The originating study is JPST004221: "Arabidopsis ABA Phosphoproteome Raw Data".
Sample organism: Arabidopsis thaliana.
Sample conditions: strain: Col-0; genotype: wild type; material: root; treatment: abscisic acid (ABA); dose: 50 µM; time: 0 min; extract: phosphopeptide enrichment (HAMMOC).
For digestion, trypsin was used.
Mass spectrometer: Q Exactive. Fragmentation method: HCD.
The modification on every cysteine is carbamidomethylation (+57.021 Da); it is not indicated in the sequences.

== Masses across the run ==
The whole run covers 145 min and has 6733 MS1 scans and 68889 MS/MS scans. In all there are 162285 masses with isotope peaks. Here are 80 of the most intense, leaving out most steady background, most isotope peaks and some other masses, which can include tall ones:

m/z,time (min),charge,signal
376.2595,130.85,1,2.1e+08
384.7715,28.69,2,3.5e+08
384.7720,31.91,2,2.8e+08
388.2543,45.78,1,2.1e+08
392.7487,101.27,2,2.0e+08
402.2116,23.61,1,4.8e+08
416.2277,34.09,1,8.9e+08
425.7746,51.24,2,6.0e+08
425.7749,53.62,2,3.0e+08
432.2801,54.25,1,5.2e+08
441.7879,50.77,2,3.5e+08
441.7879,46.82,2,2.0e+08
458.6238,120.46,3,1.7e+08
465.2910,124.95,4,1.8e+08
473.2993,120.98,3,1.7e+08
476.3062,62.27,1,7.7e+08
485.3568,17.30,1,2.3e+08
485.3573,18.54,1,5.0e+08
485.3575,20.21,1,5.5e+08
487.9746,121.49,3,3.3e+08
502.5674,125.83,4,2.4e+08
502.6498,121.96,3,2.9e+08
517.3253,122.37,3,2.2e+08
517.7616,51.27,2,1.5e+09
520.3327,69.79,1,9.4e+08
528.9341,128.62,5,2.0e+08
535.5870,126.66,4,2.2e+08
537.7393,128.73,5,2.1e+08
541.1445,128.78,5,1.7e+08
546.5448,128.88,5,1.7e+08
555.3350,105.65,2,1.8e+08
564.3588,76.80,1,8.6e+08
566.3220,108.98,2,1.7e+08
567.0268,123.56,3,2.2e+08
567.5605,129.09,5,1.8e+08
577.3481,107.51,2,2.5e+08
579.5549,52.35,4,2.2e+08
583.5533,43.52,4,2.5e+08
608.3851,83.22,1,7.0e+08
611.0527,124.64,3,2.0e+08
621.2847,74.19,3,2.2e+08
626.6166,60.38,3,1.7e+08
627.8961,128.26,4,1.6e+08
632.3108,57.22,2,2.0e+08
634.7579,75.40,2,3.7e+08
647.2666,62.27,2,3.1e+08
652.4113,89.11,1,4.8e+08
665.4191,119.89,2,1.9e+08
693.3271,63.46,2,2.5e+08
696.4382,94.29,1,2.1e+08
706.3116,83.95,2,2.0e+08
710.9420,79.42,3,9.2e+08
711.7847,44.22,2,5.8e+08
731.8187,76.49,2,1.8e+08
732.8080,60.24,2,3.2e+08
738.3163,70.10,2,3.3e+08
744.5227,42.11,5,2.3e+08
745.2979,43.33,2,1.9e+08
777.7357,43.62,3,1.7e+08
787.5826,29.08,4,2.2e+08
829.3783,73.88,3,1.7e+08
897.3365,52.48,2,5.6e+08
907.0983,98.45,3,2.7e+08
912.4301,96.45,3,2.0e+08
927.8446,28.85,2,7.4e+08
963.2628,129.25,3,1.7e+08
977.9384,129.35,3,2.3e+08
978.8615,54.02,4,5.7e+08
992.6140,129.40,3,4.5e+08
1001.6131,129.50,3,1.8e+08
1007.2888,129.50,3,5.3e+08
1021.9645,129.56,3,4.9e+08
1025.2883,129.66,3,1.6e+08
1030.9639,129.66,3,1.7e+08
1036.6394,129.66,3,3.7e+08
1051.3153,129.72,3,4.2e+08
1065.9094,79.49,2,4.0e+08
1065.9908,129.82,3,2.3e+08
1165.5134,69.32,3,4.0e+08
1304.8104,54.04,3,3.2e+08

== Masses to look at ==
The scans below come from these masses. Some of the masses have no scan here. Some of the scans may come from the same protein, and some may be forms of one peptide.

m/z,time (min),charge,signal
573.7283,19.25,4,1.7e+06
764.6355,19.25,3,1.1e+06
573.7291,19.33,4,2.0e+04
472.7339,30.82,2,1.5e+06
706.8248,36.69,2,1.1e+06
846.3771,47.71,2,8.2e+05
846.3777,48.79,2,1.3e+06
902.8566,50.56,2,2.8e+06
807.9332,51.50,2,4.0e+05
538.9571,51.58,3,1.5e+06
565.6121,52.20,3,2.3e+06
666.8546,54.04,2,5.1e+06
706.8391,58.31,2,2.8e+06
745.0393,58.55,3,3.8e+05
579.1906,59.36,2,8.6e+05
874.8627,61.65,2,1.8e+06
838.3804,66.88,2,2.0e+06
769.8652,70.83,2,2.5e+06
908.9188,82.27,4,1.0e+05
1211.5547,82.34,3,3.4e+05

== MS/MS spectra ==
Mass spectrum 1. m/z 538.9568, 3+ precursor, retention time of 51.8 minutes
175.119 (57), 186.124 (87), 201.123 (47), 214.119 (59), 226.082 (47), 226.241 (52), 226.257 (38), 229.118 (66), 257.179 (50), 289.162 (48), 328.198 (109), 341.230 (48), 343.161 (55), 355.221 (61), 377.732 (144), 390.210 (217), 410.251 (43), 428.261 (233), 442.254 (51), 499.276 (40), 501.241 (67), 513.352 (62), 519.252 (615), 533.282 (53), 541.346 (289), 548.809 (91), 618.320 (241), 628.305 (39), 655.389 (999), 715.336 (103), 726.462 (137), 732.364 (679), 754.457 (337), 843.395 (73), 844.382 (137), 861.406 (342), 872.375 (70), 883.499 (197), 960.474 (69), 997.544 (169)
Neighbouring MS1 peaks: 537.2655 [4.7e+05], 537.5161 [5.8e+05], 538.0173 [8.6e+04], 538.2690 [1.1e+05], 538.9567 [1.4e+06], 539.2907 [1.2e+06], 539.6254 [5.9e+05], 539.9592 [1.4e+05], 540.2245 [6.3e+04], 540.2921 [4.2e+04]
Putative IDs:
1) RLASINVENVETNR (99%)
Source protein: Fructose-bisphosphate aldolase 8, cytosolic (FBA8, Q9LF98)
Fragment assignments: 175.119 is y1 | 186.124 is int NV-28 | 201.123 is int SI | 214.119 is int NV | 229.118 is int VE | 289.162 is y2 | 328.198 is b6^2+ | 341.230 is b3 | 343.161 is int NVE | 377.732 is b7^2+ | 390.210 is y3 | 410.251 is b4-18 | 428.261 is b4 | 442.254 is b8^2+ | 499.276 is b9^2+ | 501.241 is y4-18 | 513.352 is a5 | 519.252 is y4 | 533.282 is precursor-17^3+ | 541.346 is b5 | 548.809 is b10^2+ | 618.320 is y5 | 655.389 is b6 | 715.336 is y6-17 | 726.462 is a7 | 732.364 is y6 | 754.457 is b7 | 843.395 is y7-18 | 844.382 is y7-17 | 861.406 is y7 | 883.499 is b8 | 960.474 is y8 | 997.544 is b9

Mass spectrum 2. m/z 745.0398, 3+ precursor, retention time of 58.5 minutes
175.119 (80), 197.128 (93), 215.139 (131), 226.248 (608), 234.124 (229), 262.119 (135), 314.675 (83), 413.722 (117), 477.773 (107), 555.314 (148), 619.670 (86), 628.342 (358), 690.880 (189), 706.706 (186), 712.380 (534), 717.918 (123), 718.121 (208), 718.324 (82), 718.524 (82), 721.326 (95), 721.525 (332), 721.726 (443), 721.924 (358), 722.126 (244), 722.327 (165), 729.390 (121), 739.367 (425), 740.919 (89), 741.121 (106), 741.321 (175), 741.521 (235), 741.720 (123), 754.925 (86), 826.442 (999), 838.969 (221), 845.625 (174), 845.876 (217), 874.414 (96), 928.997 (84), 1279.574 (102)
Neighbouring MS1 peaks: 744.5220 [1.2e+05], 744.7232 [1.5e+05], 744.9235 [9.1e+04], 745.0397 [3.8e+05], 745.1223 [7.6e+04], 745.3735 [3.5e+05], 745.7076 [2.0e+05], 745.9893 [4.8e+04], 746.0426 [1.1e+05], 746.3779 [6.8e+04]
Putative IDs:
1) NFQS[Phospho]PAKPLTDKPTPELNR (99%)
Source protein: LIM domain-containing protein WLIM2a (WLIN2A, O04193)
Fragment assignments: 175.119 is y1 | 197.128 is int LT-18 | 215.139 is int LT | 234.124 is a2 | 262.119 is b2 | 314.675 is y5^2+ | 413.722 is y7^2+ | 477.773 is y8^2+ | 555.314 is int PLTDK | 628.342 is y5 | 690.880 is y12^2+ | 712.380 is precursor-98^3+ | 729.390 is y6 | 739.367 is precursor-17^3+ | 754.925 is y13^2+ | 826.442 is y7 | 838.969 is y15^2+ | 1279.574 is b11

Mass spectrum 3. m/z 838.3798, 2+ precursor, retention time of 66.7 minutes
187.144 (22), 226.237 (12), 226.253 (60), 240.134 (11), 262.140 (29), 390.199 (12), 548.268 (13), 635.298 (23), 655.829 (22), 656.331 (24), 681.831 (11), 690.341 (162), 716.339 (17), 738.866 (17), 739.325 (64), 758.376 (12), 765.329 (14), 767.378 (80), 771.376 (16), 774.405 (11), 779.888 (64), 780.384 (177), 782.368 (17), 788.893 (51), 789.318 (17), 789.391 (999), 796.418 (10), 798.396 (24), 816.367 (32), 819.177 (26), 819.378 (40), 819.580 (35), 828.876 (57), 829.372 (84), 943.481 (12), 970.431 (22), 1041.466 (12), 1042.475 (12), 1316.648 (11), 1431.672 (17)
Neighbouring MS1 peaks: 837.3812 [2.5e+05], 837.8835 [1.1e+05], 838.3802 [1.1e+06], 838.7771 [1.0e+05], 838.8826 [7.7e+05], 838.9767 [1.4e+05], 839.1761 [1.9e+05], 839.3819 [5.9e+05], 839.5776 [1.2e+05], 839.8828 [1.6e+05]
Putative IDs:
1) TPS[Phospho]RLAGMFSGTQDK (98%)
Source protein: LIM domain-containing protein WLIM2a (WLIN2A, O04193)
Fragment assignments: 262.140 is y2 | 390.199 is y3 | 548.268 is y5 | 635.298 is b5 | 655.829 is y12^2+ | 656.331 is y12^2+ isotope | 690.341 is y13-98^2+ | 716.339 is b14-98^2+ | 738.866 is y14-98^2+ | 739.325 is y13^2+ | 765.329 is b14^2+ | 782.368 is y7 | 789.391 is precursor-98^2+ | 796.418 is b8-98 | 829.372 is precursor-18^2+ | 943.481 is b9-98 | 970.431 is y9 | 1041.466 is b9 | 1042.475 is b9 isotope | 1316.648 is b13-98 | 1431.672 is b14-98

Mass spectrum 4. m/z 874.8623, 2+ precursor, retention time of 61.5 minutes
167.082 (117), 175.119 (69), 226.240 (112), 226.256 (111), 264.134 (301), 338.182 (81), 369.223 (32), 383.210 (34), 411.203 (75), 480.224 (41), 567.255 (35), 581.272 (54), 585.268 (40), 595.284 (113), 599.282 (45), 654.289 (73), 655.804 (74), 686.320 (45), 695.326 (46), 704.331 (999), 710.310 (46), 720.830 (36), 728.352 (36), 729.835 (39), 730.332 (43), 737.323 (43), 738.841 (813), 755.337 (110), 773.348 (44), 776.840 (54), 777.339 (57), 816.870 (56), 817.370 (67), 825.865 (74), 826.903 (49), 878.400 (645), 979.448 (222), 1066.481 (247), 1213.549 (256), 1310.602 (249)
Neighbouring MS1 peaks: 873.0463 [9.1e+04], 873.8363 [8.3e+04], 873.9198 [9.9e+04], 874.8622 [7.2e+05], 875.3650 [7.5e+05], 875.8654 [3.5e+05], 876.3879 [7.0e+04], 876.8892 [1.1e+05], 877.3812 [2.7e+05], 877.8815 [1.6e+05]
Putative IDs:
1) SSS[Phospho]PPFSTPADQEYR (90%)
Source protein: Transcription factor MYC2 (MYC2, Q39204)
Fragment assignments: 175.119 is y1 | 338.182 is y2 | 585.268 is b6-98 | 595.284 is y4 | 655.804 is y11^2+ | 695.326 is y12-18^2+ | 704.331 is y12^2+ | 710.310 is y5 | 738.841 is y13-98^2+ | 773.348 is b8-98 | 878.400 is y7 | 979.448 is y8 | 1066.481 is y9 | 1213.549 is y10 | 1310.602 is y11

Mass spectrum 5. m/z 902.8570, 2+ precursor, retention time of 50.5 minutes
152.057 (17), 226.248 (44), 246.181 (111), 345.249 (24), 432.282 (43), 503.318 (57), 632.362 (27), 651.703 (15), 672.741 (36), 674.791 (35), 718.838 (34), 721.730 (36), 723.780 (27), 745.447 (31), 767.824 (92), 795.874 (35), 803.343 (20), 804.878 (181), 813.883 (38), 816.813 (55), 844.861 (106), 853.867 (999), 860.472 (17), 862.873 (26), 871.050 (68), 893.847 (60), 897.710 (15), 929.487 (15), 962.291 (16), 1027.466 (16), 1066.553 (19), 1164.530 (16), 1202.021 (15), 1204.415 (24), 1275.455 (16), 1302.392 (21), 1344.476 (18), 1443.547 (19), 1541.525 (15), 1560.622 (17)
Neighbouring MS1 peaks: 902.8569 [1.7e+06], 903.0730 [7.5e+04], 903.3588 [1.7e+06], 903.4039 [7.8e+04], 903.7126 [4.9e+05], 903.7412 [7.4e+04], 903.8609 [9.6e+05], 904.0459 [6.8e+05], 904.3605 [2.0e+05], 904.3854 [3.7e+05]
Putative IDs:
1) TAGES[Phospho]DHS[Phospho]DLEASVVK (99%)
Source protein: Transcription factor MYC2 (MYC2, Q39204)
Fragment assignments: 246.181 is y2 | 345.249 is y3 | 432.282 is y4 | 503.318 is y5 | 632.362 is y6 | 651.703 is b11^2+ | 674.791 is y12-98^2+ | 721.730 is b13-18^2+ | 723.780 is y12^2+ | 745.447 is y7 | 767.824 is y14-98^2+ | 803.343 is y15-98^2+ | 816.813 is y14^2+ | 853.867 is precursor-98^2+ | 860.472 is y8 | 893.847 is precursor-18^2+ | 929.487 is y9-98 | 962.291 is b9-98 | 1027.466 is y9 | 1066.553 is y10-98 | 1164.530 is y10 | 1204.415 is b11-98 | 1275.455 is b12-98 | 1302.392 is b11 | 1541.525 is b14-18 | 1560.622 is b15-98

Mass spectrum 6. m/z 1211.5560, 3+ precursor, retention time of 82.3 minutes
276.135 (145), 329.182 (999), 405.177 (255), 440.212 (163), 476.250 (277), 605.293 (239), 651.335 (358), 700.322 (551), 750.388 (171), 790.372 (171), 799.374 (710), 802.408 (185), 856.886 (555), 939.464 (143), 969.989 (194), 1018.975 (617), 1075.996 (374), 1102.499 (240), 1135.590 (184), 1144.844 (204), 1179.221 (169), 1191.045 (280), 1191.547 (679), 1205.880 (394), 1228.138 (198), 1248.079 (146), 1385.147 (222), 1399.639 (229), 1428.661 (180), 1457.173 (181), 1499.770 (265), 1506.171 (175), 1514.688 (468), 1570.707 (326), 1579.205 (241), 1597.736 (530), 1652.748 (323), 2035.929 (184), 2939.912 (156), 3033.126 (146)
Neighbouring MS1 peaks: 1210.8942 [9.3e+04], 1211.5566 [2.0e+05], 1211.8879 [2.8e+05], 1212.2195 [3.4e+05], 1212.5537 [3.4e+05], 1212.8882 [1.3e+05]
Putative IDs:
1) SIQFEN[Deamidated]GSSSTITENPNLDPTPS[Phospho]PVHSQTQNPK (90%)
Source protein: Transcription factor MYC2 (MYC2, Q39204)
Fragment assignments: 276.135 is int QF | 329.182 is b3 | 405.177 is int QFE | 440.212 is int PNLD | 476.250 is b4 | 605.293 is b5 | 651.335 is y12-98^2+ | 700.322 is y12^2+ | 750.388 is y14-98^2+ | 790.372 is y14-18^2+ | 799.374 is y14^2+ | 802.408 is y7 | 856.886 is y15^2+ | 939.464 is y8 | 969.989 is y18-98^2+ | 1018.975 is y18^2+ | 1075.996 is y19^2+ | 1135.590 is y10 | 1144.844 is y31^3+ | 1191.045 is y21^2+ | 1191.547 is y21^2+ isotope | 1205.880 is precursor-17^3+ | 1385.147 is y25^2+ | 1399.639 is y12 | 1428.661 is y26^2+ | 1457.173 is y27^2+ | 1499.770 is y14-98 | 1506.171 is y28-17^2+ | 1514.688 is y28^2+ | 1570.707 is y29-17^2+ | 1579.205 is y29^2+ | 1597.736 is y14 | 1652.748 is y30^2+ | 2035.929 is b19

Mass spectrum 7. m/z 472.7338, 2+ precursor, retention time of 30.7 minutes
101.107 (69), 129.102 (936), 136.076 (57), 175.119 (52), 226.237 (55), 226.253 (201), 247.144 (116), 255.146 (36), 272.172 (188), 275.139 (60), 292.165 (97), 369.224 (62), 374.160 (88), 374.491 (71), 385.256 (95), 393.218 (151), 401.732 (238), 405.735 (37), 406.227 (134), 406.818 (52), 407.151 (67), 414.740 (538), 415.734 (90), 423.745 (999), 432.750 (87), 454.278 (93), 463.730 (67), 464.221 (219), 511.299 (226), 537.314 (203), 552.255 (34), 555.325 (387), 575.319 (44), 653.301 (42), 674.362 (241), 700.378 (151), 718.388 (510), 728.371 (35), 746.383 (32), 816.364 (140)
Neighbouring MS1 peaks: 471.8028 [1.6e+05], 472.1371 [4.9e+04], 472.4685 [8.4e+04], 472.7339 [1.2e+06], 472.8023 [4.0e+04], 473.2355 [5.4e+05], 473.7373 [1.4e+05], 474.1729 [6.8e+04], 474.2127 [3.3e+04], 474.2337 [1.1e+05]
Putative IDs:
1) KYTS[Phospho]LPR (99%)
Source protein: Mitogen-activated protein kinase 17 (MPK17, Q84M93)
Fragment assignments: 101.107 is a1 | 136.076 is Y immonium | 175.119 is y1 | 255.146 is y2-17 | 272.172 is y2 | 275.139 is b2-17 | 292.165 is b2 | 385.256 is y3 | 423.745 is precursor-98^2+ | 454.278 is y4-98 | 463.730 is precursor-18^2+ | 464.221 is precursor-17^2+ | 552.255 is y4 | 555.325 is y5-98 | 575.319 is b5-98 | 653.301 is y5 | 718.388 is y6-98 | 816.364 is y6

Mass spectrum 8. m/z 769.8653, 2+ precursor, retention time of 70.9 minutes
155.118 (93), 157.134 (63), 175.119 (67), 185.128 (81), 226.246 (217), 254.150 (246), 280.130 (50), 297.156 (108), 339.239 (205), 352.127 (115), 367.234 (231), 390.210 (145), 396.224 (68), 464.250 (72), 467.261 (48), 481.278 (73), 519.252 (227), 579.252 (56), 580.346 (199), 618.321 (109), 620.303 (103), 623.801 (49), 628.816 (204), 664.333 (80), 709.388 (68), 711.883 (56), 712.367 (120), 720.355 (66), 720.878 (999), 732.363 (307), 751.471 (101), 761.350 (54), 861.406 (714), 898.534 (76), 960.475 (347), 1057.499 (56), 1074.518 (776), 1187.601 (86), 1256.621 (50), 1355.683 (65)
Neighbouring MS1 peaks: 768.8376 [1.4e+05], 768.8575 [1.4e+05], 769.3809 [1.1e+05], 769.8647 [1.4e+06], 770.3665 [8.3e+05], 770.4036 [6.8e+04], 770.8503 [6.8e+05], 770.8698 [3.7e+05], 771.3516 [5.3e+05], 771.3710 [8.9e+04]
Compared with scan 1, this peptide measures about 76.13 Da lighter. Shared peaks include that scan's y1, y3, y4, y5, y6, y7 and y8. Moved by the same mass: scan 1's b4 to 352.127 (b3 here), b6 to 579.252 (b5 here).
Putative IDs:
1) LAS[Phospho]INVENVETNR (99%)
Source protein: Fructose-bisphosphate aldolase 8, cytosolic (FBA8, Q9LF98)
Fragment assignments: 157.134 is a2 | 175.119 is y1 | 185.128 is b2 | 254.150 is b3-98 | 352.127 is b3 | 367.234 is b4-98 | 390.210 is y3 | 481.278 is b5-98 | 519.252 is y4 | 579.252 is b5 | 580.346 is b6-98 | 618.321 is y5 | 628.816 is y11-98^2+ | 664.333 is y12-98^2+ | 709.388 is b7-98 | 720.878 is precursor-98^2+ | 732.363 is y6 | 761.350 is precursor-17^2+ | 861.406 is y7 | 960.475 is y8 | 1057.499 is y9-17 | 1074.518 is y9 | 1187.601 is y10 | 1256.621 is y11-98

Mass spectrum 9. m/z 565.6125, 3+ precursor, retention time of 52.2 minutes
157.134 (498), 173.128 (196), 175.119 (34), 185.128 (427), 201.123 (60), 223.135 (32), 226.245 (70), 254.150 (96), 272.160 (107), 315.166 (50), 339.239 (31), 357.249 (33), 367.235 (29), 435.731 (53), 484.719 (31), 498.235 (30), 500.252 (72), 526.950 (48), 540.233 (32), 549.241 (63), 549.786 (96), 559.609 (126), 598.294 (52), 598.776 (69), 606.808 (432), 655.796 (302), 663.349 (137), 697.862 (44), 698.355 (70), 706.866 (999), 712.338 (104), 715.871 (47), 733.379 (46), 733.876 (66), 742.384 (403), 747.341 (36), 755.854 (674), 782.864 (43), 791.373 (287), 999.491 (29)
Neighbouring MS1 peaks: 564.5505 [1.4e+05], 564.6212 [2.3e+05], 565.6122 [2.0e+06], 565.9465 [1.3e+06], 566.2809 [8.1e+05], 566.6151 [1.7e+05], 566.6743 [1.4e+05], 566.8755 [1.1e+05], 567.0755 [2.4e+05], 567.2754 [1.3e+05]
Putative IDs:
1) LASINVENVET[Phospho]NRR (99%)
Source protein: Fructose-bisphosphate aldolase 8, cytosolic (FBA8, Q9LF98)
Fragment assignments: 157.134 is a2 | 173.128 is int SI-28 | 175.119 is y1 | 185.128 is b2 | 201.123 is int SI | 223.135 is y3^2+ | 254.150 is b3-18 | 272.160 is b3 | 315.166 is int SIN | 367.235 is b4-18 | 435.731 is y7-98^2+ | 484.719 is y7^2+ | 500.252 is y8-98^2+ | 540.233 is y8-18^2+ | 549.241 is y8^2+ | 549.786 is y9-98^2+ | 559.609 is precursor-18^3+ | 598.776 is y9^2+ | 606.808 is y10-98^2+ | 655.796 is y10^2+ | 663.349 is y11-98^2+ | 706.866 is y12-98^2+ | 712.338 is y11^2+ | 742.384 is y13-98^2+ | 747.341 is y12-17^2+ | 755.854 is y12^2+ | 782.864 is y13-17^2+ | 791.373 is y13^2+ | 999.491 is y8-98

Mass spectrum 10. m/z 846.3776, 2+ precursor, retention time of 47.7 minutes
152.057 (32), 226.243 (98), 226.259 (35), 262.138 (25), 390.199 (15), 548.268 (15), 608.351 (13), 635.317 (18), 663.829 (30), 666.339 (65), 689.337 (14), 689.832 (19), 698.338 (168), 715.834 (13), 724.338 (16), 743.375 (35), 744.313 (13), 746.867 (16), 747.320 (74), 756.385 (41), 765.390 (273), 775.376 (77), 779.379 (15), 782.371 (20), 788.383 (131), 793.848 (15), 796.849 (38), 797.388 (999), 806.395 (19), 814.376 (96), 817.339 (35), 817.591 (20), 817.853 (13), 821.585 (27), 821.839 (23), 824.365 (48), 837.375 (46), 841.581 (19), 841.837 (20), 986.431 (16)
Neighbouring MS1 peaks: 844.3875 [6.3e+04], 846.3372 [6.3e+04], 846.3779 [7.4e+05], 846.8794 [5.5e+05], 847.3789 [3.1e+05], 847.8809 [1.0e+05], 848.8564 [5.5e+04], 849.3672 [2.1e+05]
Relative to scan 3, the neutral mass is about 16.00 Da heavier. Recurring here: that scan's y2, y3, y5 and y7. Shifted by that mass, divided by the ion's charge: that scan's y9 to 986.431, y12^2+ to 663.829, y13^2+ to 747.320.
Putative IDs:
1) TPS[Phospho]RLAGM[Oxidation]FSGTQDK (98%)
Source protein: LIM domain-containing protein WLIM2a (WLIN2A, O04193)
Fragment assignments: 262.138 is y2 | 390.199 is y3 | 548.268 is y5 | 608.351 is b6-98 | 663.829 is y12^2+ | 698.338 is y13-98^2+ | 724.338 is b14-98^2+ | 746.867 is y14-98^2+ | 747.320 is y13^2+ | 782.371 is y7 | 797.388 is precursor-98^2+ | 814.376 is precursor-64^2+ | 837.375 is precursor-18^2+ | 986.431 is y9

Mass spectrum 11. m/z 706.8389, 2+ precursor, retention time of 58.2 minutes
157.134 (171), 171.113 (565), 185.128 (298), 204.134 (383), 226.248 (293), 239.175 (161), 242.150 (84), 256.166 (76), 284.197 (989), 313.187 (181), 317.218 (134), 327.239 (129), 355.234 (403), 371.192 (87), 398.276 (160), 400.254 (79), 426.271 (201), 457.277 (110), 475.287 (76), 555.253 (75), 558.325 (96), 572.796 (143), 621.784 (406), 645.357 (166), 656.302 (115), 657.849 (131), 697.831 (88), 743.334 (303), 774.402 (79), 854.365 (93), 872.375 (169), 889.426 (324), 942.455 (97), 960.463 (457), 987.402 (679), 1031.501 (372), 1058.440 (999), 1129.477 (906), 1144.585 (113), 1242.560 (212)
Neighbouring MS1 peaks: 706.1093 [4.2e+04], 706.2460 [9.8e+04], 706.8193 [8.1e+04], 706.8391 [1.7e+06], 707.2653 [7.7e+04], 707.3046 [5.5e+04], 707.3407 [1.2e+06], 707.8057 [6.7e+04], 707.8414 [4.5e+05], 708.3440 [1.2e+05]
Putative IDs:
1) GILAADESTGT[Phospho]IGK (90%)
2) GILAADEST[Phospho]GTIGK (10%)
Source protein: Fructose-bisphosphate aldolase 8, cytosolic (FBA8, Q9LF98) (or a close relative)
Fragment assignments (best match): 157.134 is int LA-28 | 171.113 is b2 | 185.128 is int LA | 204.134 is y2 | 256.166 is int LAA | 284.197 is b3 | 317.218 is y3 | 327.239 is a4 | 355.234 is b4 | 371.192 is int LAAD | 398.276 is a5 | 400.254 is y4-98 | 426.271 is b5 | 457.277 is y5-98 | 555.253 is y5 | 558.325 is y6-98 | 572.796 is y12-98^2+ | 621.784 is y12^2+ | 645.357 is y7-98 | 656.302 is y6 | 657.849 is precursor-98^2+ | 697.831 is precursor-18^2+ | 743.334 is y7 | 774.402 is y8-98 | 854.365 is y8-18 | 872.375 is y8 | 889.426 is y9-98 | 960.463 is y10-98 | 987.402 is y9 | 1031.501 is y11-98 | 1058.440 is y10 | 1129.477 is y11 | 1144.585 is y12-98 | 1242.560 is y12

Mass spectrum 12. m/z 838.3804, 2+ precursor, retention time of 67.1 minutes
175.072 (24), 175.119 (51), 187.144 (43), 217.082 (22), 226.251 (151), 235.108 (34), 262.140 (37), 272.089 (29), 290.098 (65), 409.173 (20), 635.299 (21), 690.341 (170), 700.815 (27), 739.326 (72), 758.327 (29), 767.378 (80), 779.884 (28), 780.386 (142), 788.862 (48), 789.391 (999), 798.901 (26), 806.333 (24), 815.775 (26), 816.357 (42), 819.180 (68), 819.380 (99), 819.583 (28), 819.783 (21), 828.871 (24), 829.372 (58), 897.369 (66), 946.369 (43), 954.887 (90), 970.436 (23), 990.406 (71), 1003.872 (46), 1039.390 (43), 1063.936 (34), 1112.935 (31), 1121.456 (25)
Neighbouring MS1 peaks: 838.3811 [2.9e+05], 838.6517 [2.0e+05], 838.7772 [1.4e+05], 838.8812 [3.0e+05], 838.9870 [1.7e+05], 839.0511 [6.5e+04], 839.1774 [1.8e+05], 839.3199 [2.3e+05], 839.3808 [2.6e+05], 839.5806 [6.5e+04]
Same precursor as scan 3 and at about the same time. Shared peaks include scan 3's b5, y2, y9 and y13^2+.
Putative IDs:
1) TPS[Phospho]RLAGMFSGTQDK (85%)
2) T[Phospho]PSRLAGMFSGTQDK (5%)
Source protein: LIM domain-containing protein WLIM2a (WLIN2A, O04193)
Fragment assignments (best match): 235.108 is int FS | 262.140 is y2 | 635.299 is b5 | 690.341 is y13-98^2+ | 739.326 is y13^2+ | 789.391 is precursor-98^2+ | 829.372 is precursor-18^2+ | 970.436 is y9

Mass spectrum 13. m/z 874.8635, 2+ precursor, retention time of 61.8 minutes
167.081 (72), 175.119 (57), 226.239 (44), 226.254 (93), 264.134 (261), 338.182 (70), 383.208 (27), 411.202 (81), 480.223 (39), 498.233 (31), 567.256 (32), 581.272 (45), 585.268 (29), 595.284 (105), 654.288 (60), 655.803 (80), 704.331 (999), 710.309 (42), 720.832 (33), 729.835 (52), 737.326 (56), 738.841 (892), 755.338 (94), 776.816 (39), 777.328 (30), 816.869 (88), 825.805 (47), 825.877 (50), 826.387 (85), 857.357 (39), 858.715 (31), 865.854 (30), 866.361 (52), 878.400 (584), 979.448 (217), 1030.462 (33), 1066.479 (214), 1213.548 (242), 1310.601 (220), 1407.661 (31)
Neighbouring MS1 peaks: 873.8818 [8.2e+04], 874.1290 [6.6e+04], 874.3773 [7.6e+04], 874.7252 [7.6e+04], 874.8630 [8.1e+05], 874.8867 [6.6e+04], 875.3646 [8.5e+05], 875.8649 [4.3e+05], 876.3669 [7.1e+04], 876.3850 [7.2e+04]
Same precursor as scan 4 and at about the same time. Shared peaks include that scan's y5, y7, y8, y9, y10, y11, y11^2+ and y12^2+.
Putative IDs:
1) SSS[Phospho]PPFSTPADQEYR (90%)
2) S[Phospho]SSPPFSTPADQEYR (5%)
Source protein: Transcription factor MYC2 (MYC2, Q39204)
Fragment assignments (best match): 175.119 is y1 | 338.182 is y2 | 585.268 is b6-98 | 595.284 is y4 | 655.803 is y11^2+ | 704.331 is y12^2+ | 710.309 is y5 | 738.841 is y13-98^2+ | 825.877 is precursor-98^2+ | 865.854 is precursor-18^2+ | 866.361 is precursor-18^2+ isotope | 878.400 is y7 | 979.448 is y8 | 1066.479 is y9 | 1213.548 is y10 | 1310.601 is y11 | 1407.661 is y12

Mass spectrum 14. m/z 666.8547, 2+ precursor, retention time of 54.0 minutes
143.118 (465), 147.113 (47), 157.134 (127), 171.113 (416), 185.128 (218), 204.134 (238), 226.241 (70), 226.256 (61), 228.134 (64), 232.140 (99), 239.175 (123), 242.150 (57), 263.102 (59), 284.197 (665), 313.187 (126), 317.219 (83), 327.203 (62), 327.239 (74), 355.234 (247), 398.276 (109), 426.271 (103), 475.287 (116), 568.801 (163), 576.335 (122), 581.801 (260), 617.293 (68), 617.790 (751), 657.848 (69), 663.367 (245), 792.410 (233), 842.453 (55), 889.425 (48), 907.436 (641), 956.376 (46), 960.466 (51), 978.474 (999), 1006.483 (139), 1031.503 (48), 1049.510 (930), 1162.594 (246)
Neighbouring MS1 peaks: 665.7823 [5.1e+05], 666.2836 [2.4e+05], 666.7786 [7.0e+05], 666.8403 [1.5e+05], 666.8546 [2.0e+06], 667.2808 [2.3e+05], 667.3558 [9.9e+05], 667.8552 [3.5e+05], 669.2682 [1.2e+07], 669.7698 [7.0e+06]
Relative to scan 11, this peptide measures about 79.97 Da lighter. Recurring here: scan 11's b2, b3, b4, b5, y2 and y3. Moved by the same mass: that scan's y5 to 475.287, y6 to 576.335, y7 to 663.367, y8 to 792.410, y9 to 907.436.
Putative IDs:
1) GILAADESTGTIGK (99%)
Source protein: Fructose-bisphosphate aldolase 8, cytosolic (FBA8, Q9LF98) (or a close relative)
Fragment assignments: 143.118 is a2 | 147.113 is y1 | 157.134 is int LA-28 | 171.113 is b2 | 185.128 is int LA | 204.134 is y2 | 284.197 is b3 | 317.219 is y3 | 327.239 is a4 | 355.234 is b4 | 398.276 is a5 | 426.271 is b5 | 475.287 is y5 | 576.335 is y6 | 581.801 is y12^2+ | 657.848 is precursor-18^2+ | 663.367 is y7 | 792.410 is y8 | 889.425 is y9-18 | 907.436 is y9 | 960.466 is y10-18 | 978.474 is y10 | 1031.503 is y11-18 | 1049.510 is y11 | 1162.594 is y12

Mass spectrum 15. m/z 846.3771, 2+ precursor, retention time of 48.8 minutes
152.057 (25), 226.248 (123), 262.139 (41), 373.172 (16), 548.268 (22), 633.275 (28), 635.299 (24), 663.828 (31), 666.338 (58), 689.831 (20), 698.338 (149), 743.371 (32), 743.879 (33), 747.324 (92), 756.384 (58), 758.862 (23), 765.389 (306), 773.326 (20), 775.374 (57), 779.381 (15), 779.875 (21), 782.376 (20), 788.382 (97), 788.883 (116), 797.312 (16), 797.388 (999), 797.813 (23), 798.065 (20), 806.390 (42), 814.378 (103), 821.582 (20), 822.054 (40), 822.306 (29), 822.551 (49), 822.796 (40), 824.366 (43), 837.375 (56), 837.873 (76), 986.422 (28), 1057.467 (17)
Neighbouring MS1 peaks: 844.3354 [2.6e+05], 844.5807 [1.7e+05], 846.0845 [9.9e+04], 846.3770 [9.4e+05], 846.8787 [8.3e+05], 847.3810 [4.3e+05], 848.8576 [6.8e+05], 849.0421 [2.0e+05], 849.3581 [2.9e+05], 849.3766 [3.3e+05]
The same precursor as scan 10. Shared peaks include scan 10's y2, y5, y7, y9, y12^2+ and y13^2+.
Putative IDs:
1) TPS[Phospho]RLAGM[Oxidation]FSGTQDK (90%)
2) T[Phospho]PSRLAGM[Oxidation]FSGTQDK (5%)
Source protein: LIM domain-containing protein WLIM2a (WLIN2A, O04193)
Fragment assignments (best match): 262.139 is y2 | 373.172 is y3-17 | 548.268 is y5 | 635.299 is b5 | 663.828 is y12^2+ | 698.338 is y13-98^2+ | 747.324 is y13^2+ | 773.326 is b14^2+ | 782.376 is y7 | 797.388 is precursor-98^2+ | 814.378 is precursor-64^2+ | 837.375 is precursor-18^2+ | 837.873 is precursor-17^2+ | 986.422 is y9 | 1057.467 is b9

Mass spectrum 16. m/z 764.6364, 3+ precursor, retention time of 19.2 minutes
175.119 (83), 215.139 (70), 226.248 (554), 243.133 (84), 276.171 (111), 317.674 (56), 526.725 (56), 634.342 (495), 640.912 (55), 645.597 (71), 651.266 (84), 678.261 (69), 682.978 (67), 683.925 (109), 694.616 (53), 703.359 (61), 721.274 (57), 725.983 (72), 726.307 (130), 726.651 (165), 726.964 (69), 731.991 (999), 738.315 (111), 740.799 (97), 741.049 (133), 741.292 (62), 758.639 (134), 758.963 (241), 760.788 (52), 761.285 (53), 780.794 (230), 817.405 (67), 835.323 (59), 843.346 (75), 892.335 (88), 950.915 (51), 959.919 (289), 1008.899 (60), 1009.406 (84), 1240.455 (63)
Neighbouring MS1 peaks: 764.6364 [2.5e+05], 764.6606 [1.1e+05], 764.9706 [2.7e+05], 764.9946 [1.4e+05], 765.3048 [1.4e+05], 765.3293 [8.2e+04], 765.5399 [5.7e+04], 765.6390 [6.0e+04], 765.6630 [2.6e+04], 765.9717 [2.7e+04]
Putative IDs:
1) LEEHNDDEEEHNS[Phospho]PPHQR (99%)
Source protein: Mitogen-activated protein kinase 17 (MPK17, Q84M93)
Fragment assignments: 175.119 is y1 | 215.139 is a2 | 243.133 is b2 | 317.674 is y5^2+ | 526.725 is y8^2+ | 634.342 is y5 | 640.912 is y15^3+ | 683.925 is y16^3+ | 703.359 is y6-98 | 721.274 is b6-17 | 738.315 is b6 | 758.639 is precursor-18^3+ | 758.963 is precursor-17^3+ | 780.794 is b13-98^2+ | 817.405 is y7-98 | 835.323 is y13^2+ | 843.346 is y14-98^2+ | 892.335 is y14^2+ | 1240.455 is b10

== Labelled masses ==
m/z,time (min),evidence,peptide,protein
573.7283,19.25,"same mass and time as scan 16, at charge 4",LEEHNDDEEEHNS[Phospho]PPHQR,MPK17
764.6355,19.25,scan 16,LEEHNDDEEEHNS[Phospho]PPHQR,MPK17
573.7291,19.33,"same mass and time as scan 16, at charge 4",LEEHNDDEEEHNS[Phospho]PPHQR,MPK17
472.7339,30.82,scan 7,KYTS[Phospho]LPR,MPK17
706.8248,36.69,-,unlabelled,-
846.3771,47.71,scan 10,TPS[Phospho]RLAGM[Oxidation]FSGTQDK,WLIN2A
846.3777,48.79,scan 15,TPS[Phospho]RLAGM[Oxidation]FSGTQDK (site uncertain),WLIN2A
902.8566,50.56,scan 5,TAGES[Phospho]DHS[Phospho]DLEASVVK,MYC2
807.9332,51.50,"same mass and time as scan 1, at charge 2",RLASINVENVETNR,FBA8
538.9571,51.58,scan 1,RLASINVENVETNR,FBA8
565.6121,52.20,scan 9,LASINVENVET[Phospho]NRR,FBA8
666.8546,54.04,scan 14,GILAADESTGTIGK,FBA8 (or a close relative)
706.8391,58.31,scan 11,GILAADESTGT[Phospho]IGK (site uncertain),FBA8 (or a close relative)
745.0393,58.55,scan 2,NFQS[Phospho]PAKPLTDKPTPELNR,WLIN2A
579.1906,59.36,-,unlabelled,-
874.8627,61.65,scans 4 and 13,SSS[Phospho]PPFSTPADQEYR,MYC2
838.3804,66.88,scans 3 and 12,TPS[Phospho]RLAGMFSGTQDK,WLIN2A
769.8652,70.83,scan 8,LAS[Phospho]INVENVETNR,FBA8
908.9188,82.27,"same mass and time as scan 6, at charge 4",SIQFEN[Deamidated]GSSSTITENPNLDPTPS[Phospho]PVHSQTQNPK,MYC2
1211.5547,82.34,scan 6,SIQFEN[Deamidated]GSSSTITENPNLDPTPS[Phospho]PVHSQTQNPK,MYC2

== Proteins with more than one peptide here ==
- Scans 1, 8, 9, 11 and 14: 4 peptides of Fructose-bisphosphate aldolase 8, cytosolic (FBA8, Q9LF98). These scans cover residues 25-53 of its 358 residues. 1 of the peptides could also come from a close relative.
- Scans 2, 3, 10, 12 and 15: 2 peptides of LIM domain-containing protein WLIM2a (WLIN2A, O04193). These scans cover residues 75-108 of its 200 residues.
- Scans 4, 5, 6 and 13: 3 peptides of Transcription factor MYC2 (MYC2, Q39204). These scans cover residues 121-135, 308-340 and 413-428 of its 623 residues.
- Scans 7 and 16: 2 peptides of Mitogen-activated protein kinase 17 (MPK17, Q84M93). These scans cover residues 385-409 of its 486 residues.